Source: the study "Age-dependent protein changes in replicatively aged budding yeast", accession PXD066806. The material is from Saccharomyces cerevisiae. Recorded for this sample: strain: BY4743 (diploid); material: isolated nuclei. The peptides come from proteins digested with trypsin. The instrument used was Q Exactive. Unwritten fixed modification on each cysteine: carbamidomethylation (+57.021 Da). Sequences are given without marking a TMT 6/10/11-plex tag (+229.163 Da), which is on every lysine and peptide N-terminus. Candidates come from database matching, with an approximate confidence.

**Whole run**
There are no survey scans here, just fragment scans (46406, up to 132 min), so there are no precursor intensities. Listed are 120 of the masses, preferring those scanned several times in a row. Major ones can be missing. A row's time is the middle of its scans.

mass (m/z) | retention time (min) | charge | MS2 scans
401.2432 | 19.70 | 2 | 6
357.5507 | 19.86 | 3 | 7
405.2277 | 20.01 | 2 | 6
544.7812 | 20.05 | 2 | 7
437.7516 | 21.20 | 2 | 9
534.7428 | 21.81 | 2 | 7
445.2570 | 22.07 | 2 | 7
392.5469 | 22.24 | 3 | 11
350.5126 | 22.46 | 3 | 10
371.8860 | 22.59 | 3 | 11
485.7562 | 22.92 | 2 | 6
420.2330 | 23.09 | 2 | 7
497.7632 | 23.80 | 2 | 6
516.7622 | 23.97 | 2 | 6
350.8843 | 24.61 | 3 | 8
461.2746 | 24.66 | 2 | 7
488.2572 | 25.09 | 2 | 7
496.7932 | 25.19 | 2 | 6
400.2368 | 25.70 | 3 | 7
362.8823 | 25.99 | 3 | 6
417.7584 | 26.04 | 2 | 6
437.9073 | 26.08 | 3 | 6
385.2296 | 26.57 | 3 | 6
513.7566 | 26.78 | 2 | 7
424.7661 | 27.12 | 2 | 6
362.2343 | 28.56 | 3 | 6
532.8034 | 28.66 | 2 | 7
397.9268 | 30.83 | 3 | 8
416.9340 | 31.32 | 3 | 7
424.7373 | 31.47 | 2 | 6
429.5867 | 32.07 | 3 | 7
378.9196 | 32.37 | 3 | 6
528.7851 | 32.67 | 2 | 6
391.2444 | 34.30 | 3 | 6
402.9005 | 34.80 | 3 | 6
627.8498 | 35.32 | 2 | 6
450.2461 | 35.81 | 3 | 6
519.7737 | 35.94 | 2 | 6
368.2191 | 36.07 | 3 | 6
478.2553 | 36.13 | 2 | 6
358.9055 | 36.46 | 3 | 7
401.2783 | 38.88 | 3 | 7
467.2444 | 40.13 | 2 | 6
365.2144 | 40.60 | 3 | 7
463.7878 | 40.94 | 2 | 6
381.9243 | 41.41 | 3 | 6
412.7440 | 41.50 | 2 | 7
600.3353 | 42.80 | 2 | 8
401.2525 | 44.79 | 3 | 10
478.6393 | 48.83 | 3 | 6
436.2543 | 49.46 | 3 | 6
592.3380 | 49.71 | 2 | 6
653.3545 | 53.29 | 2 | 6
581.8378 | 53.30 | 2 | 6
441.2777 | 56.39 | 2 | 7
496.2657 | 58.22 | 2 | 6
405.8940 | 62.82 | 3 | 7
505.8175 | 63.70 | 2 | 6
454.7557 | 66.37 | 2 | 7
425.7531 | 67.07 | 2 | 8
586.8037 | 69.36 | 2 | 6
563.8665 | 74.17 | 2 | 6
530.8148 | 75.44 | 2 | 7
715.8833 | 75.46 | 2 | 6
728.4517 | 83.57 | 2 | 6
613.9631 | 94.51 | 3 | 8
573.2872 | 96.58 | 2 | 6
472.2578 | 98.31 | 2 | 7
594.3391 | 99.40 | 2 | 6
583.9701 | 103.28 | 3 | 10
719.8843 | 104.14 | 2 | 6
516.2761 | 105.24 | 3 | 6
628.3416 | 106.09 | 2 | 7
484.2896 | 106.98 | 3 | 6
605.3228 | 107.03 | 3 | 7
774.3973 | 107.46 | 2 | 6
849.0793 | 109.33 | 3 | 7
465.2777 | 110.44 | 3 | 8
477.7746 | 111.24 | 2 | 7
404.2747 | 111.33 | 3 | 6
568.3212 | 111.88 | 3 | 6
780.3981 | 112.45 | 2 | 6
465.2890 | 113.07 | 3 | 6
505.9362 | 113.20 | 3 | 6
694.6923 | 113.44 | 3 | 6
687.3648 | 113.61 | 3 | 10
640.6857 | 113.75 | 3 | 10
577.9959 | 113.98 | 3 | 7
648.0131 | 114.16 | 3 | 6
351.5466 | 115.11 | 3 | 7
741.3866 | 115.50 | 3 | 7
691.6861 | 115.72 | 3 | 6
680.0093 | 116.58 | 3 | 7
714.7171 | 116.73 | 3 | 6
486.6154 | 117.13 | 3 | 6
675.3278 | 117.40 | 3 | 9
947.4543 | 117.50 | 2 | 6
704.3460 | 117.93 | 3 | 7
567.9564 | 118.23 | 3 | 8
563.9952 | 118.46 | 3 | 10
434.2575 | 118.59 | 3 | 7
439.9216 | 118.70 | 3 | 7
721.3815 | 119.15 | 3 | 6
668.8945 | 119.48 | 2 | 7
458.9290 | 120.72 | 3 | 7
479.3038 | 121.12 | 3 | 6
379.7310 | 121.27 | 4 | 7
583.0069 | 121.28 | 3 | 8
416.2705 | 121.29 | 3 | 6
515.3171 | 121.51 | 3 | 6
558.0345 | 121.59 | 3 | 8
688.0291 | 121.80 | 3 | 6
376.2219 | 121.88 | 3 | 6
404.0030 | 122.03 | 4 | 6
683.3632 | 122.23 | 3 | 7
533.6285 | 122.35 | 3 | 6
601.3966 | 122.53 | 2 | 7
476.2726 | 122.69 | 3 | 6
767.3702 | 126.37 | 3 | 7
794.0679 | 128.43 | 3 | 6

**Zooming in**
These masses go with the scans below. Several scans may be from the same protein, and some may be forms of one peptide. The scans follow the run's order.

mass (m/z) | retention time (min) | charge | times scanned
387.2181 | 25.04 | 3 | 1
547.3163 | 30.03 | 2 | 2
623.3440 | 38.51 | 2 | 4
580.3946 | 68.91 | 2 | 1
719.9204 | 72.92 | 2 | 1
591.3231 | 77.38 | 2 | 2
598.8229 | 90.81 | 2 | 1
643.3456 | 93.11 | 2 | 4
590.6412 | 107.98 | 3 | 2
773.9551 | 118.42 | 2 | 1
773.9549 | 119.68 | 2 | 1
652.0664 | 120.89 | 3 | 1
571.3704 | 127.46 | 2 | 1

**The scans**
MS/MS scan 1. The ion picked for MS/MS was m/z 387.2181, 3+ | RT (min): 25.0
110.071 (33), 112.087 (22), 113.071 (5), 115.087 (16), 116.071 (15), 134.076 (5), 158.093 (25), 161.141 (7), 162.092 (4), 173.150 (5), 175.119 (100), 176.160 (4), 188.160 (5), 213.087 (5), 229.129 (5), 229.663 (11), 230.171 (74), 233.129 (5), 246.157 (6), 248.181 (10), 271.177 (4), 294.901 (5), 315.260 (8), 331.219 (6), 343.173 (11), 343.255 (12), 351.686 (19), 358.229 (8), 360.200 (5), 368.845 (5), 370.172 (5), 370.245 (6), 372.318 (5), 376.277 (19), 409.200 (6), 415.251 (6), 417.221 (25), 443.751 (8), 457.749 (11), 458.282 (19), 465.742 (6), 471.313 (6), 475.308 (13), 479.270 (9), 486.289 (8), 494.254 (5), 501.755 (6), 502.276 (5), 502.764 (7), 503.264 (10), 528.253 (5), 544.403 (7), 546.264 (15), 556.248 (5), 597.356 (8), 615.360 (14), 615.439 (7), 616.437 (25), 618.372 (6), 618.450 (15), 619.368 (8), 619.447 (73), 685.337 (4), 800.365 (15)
Rank 1: IDREGNAR
Reliability: firm
Protein: Small ribosomal subunit protein eS12 (RPS12, P48589)
Peak identities: 112.087 -> Imm-R-NH3; 158.093 -> y1-NH3; 175.119 -> y1; 229.129 -> y2-NH3; 230.171 -> intact tag; 246.157 -> y2; 315.260 -> a1; 343.173 -> y3-NH3; 343.255 -> b1; 351.686 -> y6++; 360.200 -> y3; 409.200 -> y7++; 417.221 -> y4; 457.749 -> b6++; 458.282 -> b2; 528.253 -> y5-H2O; 546.264 -> y5; 597.356 -> b3-NH3; 685.337 -> y6-NH3; 800.365 -> y7-NH3

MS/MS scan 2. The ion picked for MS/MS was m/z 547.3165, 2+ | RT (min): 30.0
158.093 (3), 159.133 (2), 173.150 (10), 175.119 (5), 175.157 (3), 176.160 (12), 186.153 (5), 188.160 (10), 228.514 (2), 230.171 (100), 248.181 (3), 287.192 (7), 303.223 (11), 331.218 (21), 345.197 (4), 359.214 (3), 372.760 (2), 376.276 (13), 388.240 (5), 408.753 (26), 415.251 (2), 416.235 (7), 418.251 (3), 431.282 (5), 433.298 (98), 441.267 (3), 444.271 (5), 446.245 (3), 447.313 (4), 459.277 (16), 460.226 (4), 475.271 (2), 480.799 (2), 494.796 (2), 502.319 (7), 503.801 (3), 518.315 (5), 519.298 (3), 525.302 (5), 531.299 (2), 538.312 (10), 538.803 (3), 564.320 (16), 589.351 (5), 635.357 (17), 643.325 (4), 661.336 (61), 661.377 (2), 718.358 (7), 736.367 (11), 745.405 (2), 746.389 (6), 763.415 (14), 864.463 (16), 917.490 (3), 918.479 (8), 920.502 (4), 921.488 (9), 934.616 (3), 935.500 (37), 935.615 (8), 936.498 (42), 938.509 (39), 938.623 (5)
Rank 1: GETGSGK
Reliability: good
Protein: Pre-mRNA-splicing factor ATP-dependent RNA helicase PRP43 (PRP43, P53131) (or a close relative)
Peak identities: 230.171 -> intact tag; 287.192 -> b1; 376.276 -> y1; 388.240 -> a2; 416.235 -> b2; 433.298 -> y2; 502.319 -> y3-H2O; 538.312 -> precursor-H2O++; 538.803 -> precursor-NH3++; 643.325 -> b5-H2O; 661.336 -> b5; 661.377 -> y5-NH3; 718.358 -> b6

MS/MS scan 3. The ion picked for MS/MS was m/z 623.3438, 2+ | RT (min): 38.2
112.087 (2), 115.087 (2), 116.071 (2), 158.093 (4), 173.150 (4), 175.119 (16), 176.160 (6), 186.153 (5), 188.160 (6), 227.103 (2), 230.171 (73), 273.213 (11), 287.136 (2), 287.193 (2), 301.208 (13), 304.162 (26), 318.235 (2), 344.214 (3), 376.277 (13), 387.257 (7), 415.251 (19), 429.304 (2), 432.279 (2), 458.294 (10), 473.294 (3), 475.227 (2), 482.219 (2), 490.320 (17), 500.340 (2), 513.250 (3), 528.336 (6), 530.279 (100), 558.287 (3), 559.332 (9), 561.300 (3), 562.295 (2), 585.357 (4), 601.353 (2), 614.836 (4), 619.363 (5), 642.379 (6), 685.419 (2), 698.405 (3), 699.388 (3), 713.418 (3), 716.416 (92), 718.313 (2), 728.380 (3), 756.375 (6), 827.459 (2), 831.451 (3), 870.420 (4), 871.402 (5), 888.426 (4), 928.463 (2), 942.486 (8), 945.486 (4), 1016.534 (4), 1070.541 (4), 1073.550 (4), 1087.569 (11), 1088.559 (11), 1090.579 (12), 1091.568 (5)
Rank 1: ANDPENK
Reliability: firm
Protein: Small ribosomal subunit protein eS12 (RPS12, P48589)
Peak identities: 227.103 -> PE internal; 230.171 -> intact tag; 273.213 -> a1; 301.208 -> b1; 376.277 -> y1; 387.257 -> a2; 415.251 -> b2; 473.294 -> y2-NH3; 490.320 -> y2; 513.250 -> b3-NH3; 530.279 -> b3; 601.353 -> y3-H2O; 614.836 -> precursor-NH3++; 619.363 -> y3; 698.405 -> y4-H2O; 699.388 -> y4-NH3; 716.416 -> y4; 728.380 -> a5; 756.375 -> b5; 831.451 -> y5; 870.420 -> b6; 928.463 -> y6-NH3; 945.486 -> y6

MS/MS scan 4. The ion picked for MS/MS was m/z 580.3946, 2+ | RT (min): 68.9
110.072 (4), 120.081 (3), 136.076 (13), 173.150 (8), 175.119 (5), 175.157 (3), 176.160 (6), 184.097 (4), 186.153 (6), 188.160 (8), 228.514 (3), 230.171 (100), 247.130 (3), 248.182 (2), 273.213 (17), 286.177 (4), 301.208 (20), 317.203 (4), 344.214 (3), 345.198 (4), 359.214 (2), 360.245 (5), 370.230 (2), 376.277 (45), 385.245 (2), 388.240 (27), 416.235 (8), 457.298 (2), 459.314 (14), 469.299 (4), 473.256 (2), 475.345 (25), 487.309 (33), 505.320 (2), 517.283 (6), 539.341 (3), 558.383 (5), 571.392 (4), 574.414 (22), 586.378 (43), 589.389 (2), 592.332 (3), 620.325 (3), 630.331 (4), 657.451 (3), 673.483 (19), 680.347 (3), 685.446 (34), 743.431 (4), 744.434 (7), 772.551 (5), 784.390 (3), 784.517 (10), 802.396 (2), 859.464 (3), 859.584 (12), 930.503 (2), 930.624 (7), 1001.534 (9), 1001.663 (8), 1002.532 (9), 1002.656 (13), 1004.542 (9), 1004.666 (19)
Rank 1: ASVVVVK
Reliability: firm
Protein: Small ribosomal subunit protein eS12 (RPS12, P48589)
Peak identities: 230.171 -> intact tag; 273.213 -> a1; 286.177 -> SVV internal; 301.208 -> b1; 360.245 -> a2; 370.230 -> b2-H2O; 376.277 -> y1; 385.245 -> SVVV internal; 388.240 -> b2; 459.314 -> a3; 469.299 -> b3-H2O; 475.345 -> y2; 487.309 -> b3; 558.383 -> a4; 571.392 -> precursor-H2O++; 574.414 -> y3; 586.378 -> b4; 657.451 -> a5; 673.483 -> y4; 685.446 -> b5; 772.551 -> y5; 784.517 -> b6; 859.584 -> y6

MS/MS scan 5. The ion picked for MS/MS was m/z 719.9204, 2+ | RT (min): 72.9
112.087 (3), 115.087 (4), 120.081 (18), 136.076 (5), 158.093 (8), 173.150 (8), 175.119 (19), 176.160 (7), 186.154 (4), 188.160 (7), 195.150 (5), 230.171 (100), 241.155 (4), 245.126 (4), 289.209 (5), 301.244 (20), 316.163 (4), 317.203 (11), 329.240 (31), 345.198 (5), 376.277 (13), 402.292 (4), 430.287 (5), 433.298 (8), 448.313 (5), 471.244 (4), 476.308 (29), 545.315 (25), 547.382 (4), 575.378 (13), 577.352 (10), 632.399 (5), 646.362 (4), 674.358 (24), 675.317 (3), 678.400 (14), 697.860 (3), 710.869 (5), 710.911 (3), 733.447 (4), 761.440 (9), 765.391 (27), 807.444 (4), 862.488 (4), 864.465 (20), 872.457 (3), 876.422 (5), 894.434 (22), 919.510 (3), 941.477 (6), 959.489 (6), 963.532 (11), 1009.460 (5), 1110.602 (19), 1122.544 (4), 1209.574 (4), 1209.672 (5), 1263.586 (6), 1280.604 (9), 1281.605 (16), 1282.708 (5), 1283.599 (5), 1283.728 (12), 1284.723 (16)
Compared with scan 2, the neutral mass is about 345.21 Da heavier. Recurring here: scan 2's y1 and y2. Moved by the same mass: that scan's b1 to 632.399 (b4 here), b2 to 761.440 (b5 here).
Rank 1: VFVGETGSGK
Reliability: firm
Protein: Pre-mRNA-splicing factor ATP-dependent RNA helicase PRP43 (PRP43, P53131)
Peak identities: 120.081 -> Imm-F; 230.171 -> intact tag; 301.244 -> a1; 329.240 -> b1; 376.277 -> y1; 433.298 -> y2; 448.313 -> a2; 476.308 -> b2; 547.382 -> a3; 575.378 -> b3; 577.352 -> y4; 632.399 -> b4; 678.400 -> y5; 710.911 -> precursor-H2O++; 733.447 -> a5; 761.440 -> b5; 807.444 -> y6; 862.488 -> b6; 864.465 -> y7; 919.510 -> b7; 963.532 -> y8; 1110.602 -> y9

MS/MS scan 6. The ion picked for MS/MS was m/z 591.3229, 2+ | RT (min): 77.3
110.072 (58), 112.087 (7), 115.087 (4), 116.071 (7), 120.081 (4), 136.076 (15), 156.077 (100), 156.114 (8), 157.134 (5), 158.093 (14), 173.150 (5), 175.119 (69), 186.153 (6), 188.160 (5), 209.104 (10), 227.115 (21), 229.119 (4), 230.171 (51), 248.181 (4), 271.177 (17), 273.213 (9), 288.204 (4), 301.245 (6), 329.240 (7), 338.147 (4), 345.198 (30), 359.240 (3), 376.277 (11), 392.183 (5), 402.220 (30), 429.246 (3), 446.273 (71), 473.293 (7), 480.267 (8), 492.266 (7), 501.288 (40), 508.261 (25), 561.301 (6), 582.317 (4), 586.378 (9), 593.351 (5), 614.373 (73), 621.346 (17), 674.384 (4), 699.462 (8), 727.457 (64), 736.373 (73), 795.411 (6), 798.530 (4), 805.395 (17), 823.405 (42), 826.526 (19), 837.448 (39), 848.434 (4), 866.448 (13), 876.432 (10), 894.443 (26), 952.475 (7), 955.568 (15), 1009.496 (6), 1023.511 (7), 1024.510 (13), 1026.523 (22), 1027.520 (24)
Rank 1: DYLDSAIR
Reliability: firm
Protein: Pre-mRNA-splicing factor ATP-dependent RNA helicase PRP43 (PRP43, P53131)
Peak identities: 112.087 -> Imm-R-NH3; 136.076 -> Imm-Y; 158.093 -> y1-NH3; 175.119 -> y1; 229.119 -> LD internal; 230.171 -> intact tag; 271.177 -> y2-NH3; 288.204 -> y2; 345.198 -> b1; 359.240 -> y3; 392.183 -> YLD internal; 429.246 -> y4-NH3; 446.273 -> y4; 480.267 -> a2; 508.261 -> b2; 561.301 -> y5; 582.317 -> precursor-H2O++; 593.351 -> a3; 621.346 -> b3; 674.384 -> y6; 736.373 -> b4; 795.411 -> a5; 805.395 -> b5-H2O; 823.405 -> b5; 837.448 -> y7; 866.448 -> a6; 876.432 -> b6-H2O; 894.443 -> b6

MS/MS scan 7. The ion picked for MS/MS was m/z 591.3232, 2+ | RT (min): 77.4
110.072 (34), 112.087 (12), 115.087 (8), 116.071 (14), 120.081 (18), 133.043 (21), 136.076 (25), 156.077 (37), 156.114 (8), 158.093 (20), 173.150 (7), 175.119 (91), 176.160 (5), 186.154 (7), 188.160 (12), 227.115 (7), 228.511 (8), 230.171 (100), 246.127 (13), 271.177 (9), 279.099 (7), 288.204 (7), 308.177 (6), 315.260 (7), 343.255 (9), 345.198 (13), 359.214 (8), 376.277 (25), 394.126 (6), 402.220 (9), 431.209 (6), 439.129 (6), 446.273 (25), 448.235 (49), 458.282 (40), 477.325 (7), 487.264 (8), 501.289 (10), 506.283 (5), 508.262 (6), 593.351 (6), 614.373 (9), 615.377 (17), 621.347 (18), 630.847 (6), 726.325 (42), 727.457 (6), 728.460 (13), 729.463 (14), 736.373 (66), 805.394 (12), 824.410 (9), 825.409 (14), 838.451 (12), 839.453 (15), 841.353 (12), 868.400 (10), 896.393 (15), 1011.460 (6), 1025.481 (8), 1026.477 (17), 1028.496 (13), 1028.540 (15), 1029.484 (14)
The same precursor as scan 6 and at about the same time. The peaks in common include scan 6's b1, b2, b3, b4, y1, y2 and y4.
Rank 1: DYLDSAIR
Reliability: firm
Protein: Pre-mRNA-splicing factor ATP-dependent RNA helicase PRP43 (PRP43, P53131)
Peak identities: 112.087 -> Imm-R-NH3; 136.076 -> Imm-Y; 158.093 -> y1-NH3; 175.119 -> y1; 230.171 -> intact tag; 271.177 -> y2-NH3; 288.204 -> y2; 345.198 -> b1; 446.273 -> y4; 508.262 -> b2; 593.351 -> a3; 621.347 -> b3; 736.373 -> b4; 805.394 -> b5-H2O

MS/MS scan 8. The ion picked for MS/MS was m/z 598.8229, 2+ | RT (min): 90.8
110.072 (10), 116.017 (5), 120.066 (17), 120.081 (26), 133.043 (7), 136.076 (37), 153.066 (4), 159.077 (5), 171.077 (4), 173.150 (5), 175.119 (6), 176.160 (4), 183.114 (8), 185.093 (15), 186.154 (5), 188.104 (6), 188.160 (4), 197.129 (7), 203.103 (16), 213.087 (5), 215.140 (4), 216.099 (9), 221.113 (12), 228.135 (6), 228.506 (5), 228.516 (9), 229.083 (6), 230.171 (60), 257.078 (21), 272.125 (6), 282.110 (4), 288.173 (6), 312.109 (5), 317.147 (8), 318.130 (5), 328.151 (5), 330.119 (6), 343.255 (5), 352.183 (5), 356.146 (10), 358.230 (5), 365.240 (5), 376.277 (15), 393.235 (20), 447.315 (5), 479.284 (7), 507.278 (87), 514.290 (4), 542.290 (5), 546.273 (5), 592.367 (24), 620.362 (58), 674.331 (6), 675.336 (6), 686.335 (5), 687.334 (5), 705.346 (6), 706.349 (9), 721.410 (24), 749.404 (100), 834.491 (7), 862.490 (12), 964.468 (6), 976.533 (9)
Rank 1: YNLELNTT
Reliability: firm
Protein: Pre-mRNA-splicing factor ATP-dependent RNA helicase PRP43 (PRP43, P53131)
Peak identities: 120.066 -> y1; 136.076 -> Imm-Y; 188.104 -> NT-CO internal; 203.103 -> y2-H2O; 216.099 -> NT internal; 221.113 -> y2; 228.135 -> NL internal; 230.171 -> intact tag; 317.147 -> y3-H2O; 318.130 -> y3-NH3; 365.240 -> a1; 393.235 -> b1; 479.284 -> a2; 507.278 -> b2; 592.367 -> a3; 620.362 -> b3; 721.410 -> a4; 749.404 -> b4; 834.491 -> a5; 862.490 -> b5; 976.533 -> b6

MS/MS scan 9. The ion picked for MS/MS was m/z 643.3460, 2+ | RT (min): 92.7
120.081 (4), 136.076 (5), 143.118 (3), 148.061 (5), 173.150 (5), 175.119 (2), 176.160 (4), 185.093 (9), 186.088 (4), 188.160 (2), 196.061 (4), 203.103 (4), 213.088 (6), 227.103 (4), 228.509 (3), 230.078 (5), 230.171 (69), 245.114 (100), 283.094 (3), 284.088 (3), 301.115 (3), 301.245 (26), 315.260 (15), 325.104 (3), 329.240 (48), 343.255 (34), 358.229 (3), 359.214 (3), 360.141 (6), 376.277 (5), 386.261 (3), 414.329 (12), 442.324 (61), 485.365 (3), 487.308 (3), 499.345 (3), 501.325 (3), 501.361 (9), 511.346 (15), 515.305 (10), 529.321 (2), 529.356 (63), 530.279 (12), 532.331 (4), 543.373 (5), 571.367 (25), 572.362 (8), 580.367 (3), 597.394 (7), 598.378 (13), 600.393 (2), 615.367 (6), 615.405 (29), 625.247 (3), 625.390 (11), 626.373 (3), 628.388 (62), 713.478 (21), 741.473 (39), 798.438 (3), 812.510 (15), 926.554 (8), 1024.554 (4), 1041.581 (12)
Rank 1: LVEGLANDPE
Reliability: firm
Protein: Small ribosomal subunit protein eS12 (RPS12, P48589)
Peak identities: 148.061 -> y1; 185.093 -> DP-CO internal; 186.088 -> AN internal; 213.088 -> DP internal; 227.103 -> y2-H2O; 230.078 -> ND internal; 230.171 -> intact tag; 245.114 -> y2; 301.115 -> AND internal; 315.260 -> a1; 343.255 -> b1; 360.141 -> y3; 414.329 -> a2; 442.324 -> b2; 543.373 -> a3; 571.367 -> b3; 600.393 -> a4; 628.388 -> b4; 713.478 -> a5; 741.473 -> b5; 812.510 -> b6; 926.554 -> b7; 1024.554 -> b8-NH3; 1041.581 -> b8

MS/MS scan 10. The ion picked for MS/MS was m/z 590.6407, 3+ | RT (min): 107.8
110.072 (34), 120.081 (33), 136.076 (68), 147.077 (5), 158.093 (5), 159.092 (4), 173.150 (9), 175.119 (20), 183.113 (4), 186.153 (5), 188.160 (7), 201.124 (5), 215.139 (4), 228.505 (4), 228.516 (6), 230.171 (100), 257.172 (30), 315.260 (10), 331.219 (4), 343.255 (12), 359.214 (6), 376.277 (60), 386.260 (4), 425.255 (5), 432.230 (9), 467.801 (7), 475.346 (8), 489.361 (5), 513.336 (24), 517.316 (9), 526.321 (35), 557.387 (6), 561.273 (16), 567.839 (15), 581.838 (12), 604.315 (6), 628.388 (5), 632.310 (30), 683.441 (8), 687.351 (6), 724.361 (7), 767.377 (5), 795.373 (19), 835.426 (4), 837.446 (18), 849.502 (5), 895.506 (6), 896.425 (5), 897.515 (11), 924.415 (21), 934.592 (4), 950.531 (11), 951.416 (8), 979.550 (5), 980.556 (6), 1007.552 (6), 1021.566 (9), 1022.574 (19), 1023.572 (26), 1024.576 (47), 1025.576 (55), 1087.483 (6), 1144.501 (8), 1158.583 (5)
Rank 1: SDEAYEYGIHK
Reliability: firm
Protein: Pre-mRNA-splicing factor ATP-dependent RNA helicase PRP43 (PRP43, P53131)
Peak identities: 110.072 -> Imm-H; 136.076 -> Imm-Y; 230.171 -> intact tag; 257.172 -> y2++; 376.277 -> y1; 432.230 -> b2; 513.336 -> y2; 561.273 -> b3; 604.315 -> a4; 632.310 -> b4; 683.441 -> y4; 767.377 -> a5; 795.373 -> b5; 896.425 -> a6; 924.415 -> b6; 1087.483 -> b7; 1144.501 -> b8

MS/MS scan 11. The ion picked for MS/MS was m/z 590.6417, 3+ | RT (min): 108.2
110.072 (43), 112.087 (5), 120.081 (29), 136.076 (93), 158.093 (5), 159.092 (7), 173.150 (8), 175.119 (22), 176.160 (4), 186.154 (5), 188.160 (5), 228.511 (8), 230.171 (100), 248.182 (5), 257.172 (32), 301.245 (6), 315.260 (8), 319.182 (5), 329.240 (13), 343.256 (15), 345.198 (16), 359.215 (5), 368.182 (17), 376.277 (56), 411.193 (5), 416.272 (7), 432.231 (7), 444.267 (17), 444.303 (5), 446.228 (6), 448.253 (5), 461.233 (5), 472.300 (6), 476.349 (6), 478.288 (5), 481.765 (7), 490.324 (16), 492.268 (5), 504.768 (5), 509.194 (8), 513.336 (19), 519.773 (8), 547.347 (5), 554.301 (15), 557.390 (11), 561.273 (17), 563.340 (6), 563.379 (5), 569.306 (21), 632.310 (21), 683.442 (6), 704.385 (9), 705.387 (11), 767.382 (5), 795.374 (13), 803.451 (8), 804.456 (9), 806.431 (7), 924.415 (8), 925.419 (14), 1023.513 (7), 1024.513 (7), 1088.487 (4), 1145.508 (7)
Same precursor as scan 10 and at about the same time. Shared peaks include that scan's b3, b4, b5, b6, y1, y2, y2++ and y4.
Rank 1: SDEAYEYGIHK
Reliability: firm
Protein: Pre-mRNA-splicing factor ATP-dependent RNA helicase PRP43 (PRP43, P53131)
Peak identities: 110.072 -> Imm-H; 136.076 -> Imm-Y; 230.171 -> intact tag; 257.172 -> y2++; 376.277 -> y1; 432.231 -> b2; 513.336 -> y2; 561.273 -> b3; 632.310 -> b4; 683.442 -> y4; 767.382 -> a5; 795.374 -> b5; 924.415 -> b6

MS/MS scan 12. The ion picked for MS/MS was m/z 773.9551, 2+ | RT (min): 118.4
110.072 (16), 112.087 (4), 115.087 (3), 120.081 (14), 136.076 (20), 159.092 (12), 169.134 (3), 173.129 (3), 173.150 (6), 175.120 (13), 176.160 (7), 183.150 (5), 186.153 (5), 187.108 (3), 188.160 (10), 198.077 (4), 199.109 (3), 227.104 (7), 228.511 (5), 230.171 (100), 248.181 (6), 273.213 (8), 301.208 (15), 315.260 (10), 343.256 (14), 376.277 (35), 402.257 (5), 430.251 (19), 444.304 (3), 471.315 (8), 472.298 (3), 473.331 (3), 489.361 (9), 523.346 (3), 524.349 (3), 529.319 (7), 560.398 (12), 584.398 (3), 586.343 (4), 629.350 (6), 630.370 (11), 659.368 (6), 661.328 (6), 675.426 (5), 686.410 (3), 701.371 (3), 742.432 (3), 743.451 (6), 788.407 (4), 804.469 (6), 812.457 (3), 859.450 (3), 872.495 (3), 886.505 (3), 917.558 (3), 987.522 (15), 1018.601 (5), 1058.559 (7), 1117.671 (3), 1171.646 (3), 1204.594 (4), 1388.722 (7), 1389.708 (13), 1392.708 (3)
Rank 1: AEVTIEDALK
Reliability: firm
Protein: Small ribosomal subunit protein eS12 (RPS12, P48589)
Peak identities: 230.171 -> intact tag; 273.213 -> a1; 301.208 -> b1; 376.277 -> y1; 402.257 -> a2; 430.251 -> b2; 489.361 -> y2; 529.319 -> b3; 560.398 -> y3; 630.370 -> b4; 675.426 -> y4; 743.451 -> b5; 804.469 -> y5; 872.495 -> b6; 917.558 -> y6; 987.522 -> b7; 1018.601 -> y7; 1058.559 -> b8; 1117.671 -> y8; 1171.646 -> b9

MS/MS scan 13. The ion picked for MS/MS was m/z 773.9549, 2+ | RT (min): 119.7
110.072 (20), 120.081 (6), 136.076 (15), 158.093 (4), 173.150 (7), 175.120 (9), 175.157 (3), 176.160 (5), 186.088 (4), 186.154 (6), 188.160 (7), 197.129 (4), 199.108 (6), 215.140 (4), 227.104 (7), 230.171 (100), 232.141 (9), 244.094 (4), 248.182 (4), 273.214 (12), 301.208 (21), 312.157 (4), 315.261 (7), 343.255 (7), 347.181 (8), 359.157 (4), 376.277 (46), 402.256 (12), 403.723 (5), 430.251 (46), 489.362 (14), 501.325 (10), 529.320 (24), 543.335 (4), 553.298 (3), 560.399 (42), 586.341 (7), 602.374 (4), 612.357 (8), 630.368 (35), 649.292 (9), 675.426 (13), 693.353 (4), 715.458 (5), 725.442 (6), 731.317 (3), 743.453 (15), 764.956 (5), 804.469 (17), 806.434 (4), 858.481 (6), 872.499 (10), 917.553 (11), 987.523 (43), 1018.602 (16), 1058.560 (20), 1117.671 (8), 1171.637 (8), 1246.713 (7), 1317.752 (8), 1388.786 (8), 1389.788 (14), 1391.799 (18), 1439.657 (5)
Same precursor as scan 12. Recurring here: that scan's y1, y2, y3, y4, y5, y6, y7 and y8.
Rank 1: AEVTIEDALK
Reliability: firm
Protein: Small ribosomal subunit protein eS12 (RPS12, P48589)
Peak identities: 197.129 -> TI-H2O internal; 215.140 -> TI internal; 230.171 -> intact tag; 273.214 -> a1; 301.208 -> b1; 376.277 -> y1; 402.256 -> a2; 430.251 -> b2; 489.362 -> y2; 501.325 -> a3; 529.320 -> b3; 560.399 -> y3; 602.374 -> a4; 612.357 -> b4-H2O; 630.368 -> b4; 675.426 -> y4; 715.458 -> a5; 725.442 -> b5-H2O; 743.453 -> b5; 764.956 -> precursor-H2O++; 804.469 -> y5; 872.499 -> b6; 917.553 -> y6; 987.523 -> b7; 1018.602 -> y7; 1058.560 -> b8; 1117.671 -> y8; 1171.637 -> b9; 1246.713 -> y9

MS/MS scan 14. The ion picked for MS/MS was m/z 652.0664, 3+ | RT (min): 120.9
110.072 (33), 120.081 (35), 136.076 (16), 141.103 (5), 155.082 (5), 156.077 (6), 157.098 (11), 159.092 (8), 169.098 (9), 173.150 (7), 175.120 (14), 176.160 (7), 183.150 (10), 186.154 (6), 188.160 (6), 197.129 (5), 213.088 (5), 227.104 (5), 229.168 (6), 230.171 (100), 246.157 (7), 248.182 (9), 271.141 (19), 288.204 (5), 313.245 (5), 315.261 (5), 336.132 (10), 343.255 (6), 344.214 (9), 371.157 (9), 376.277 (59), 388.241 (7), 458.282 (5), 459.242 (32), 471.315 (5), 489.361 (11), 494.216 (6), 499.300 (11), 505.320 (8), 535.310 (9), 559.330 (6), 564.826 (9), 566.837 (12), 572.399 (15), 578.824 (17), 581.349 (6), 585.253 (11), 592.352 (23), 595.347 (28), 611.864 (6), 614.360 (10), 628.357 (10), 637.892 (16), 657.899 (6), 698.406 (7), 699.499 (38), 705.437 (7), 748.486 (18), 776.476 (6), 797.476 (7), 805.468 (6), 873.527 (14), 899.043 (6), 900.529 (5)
Rank 1: NDPENKVPLIK
Reliability: firm
Protein: Small ribosomal subunit protein eS12 (RPS12, P48589)
Peak identities: 230.171 -> intact tag; 344.214 -> b1; 376.277 -> y1; 459.242 -> b2; 489.361 -> y2; 578.824 -> b6++; 628.357 -> b7++; 698.406 -> PENK internal; 699.499 -> y4; 748.486 -> y9++; 797.476 -> PENKV internal

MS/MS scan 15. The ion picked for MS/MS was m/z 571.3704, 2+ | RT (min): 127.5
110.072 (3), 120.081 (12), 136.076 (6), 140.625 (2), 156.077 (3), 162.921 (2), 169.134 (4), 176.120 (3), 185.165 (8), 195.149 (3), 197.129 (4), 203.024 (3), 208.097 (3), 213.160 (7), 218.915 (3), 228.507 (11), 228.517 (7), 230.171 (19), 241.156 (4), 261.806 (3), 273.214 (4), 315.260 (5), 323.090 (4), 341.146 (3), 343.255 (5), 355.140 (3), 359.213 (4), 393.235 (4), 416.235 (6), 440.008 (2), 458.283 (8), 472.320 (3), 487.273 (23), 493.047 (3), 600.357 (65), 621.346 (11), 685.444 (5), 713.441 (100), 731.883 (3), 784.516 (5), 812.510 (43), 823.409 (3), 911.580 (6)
Rank 1: GEALLVVLV
Reliability: firm
Protein: Small ribosomal subunit protein eS12 (RPS12, P48589)
Peak identities: 213.160 -> y2-H2O; 230.171 -> intact tag; 416.235 -> b2; 487.273 -> b3; 600.357 -> b4; 685.444 -> a5; 713.441 -> b5; 784.516 -> a6; 812.510 -> b6; 911.580 -> b7

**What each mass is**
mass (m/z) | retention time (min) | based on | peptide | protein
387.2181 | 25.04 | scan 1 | IDREGNAR | RPS12
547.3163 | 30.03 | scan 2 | GETGSGK | PRP43 (or a close relative)
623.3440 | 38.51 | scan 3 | ANDPENK | RPS12
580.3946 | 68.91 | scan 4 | ASVVVVK | RPS12
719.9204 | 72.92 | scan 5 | VFVGETGSGK | PRP43
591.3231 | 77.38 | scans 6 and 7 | DYLDSAIR | PRP43
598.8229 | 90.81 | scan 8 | YNLELNTT | PRP43
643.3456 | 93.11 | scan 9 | LVEGLANDPE | RPS12
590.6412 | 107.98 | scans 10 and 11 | SDEAYEYGIHK | PRP43
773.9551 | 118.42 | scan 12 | AEVTIEDALK | RPS12
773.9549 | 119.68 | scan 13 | AEVTIEDALK | RPS12
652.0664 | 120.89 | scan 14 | NDPENKVPLIK | RPS12
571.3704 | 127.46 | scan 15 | GEALLVVLV | RPS12

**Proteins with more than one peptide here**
- Scans 1, 3, 4, 9, 12, 13, 14 and 15: 7 peptides of Small ribosomal subunit protein eS12 (RPS12, P48589). These scans cover residues 20-29, 55-63, 74-90, 106-113 and 118-124 of its 143 residues.
- Scans 2, 5, 6, 7, 8, 10 and 11: 5 peptides of Pre-mRNA-splicing factor ATP-dependent RNA helicase PRP43 (PRP43, P53131). These scans cover residues 113-122, 285-292, 591-601 and 630-637 of its 767 residues. 1 of the peptides could also come from a close relative.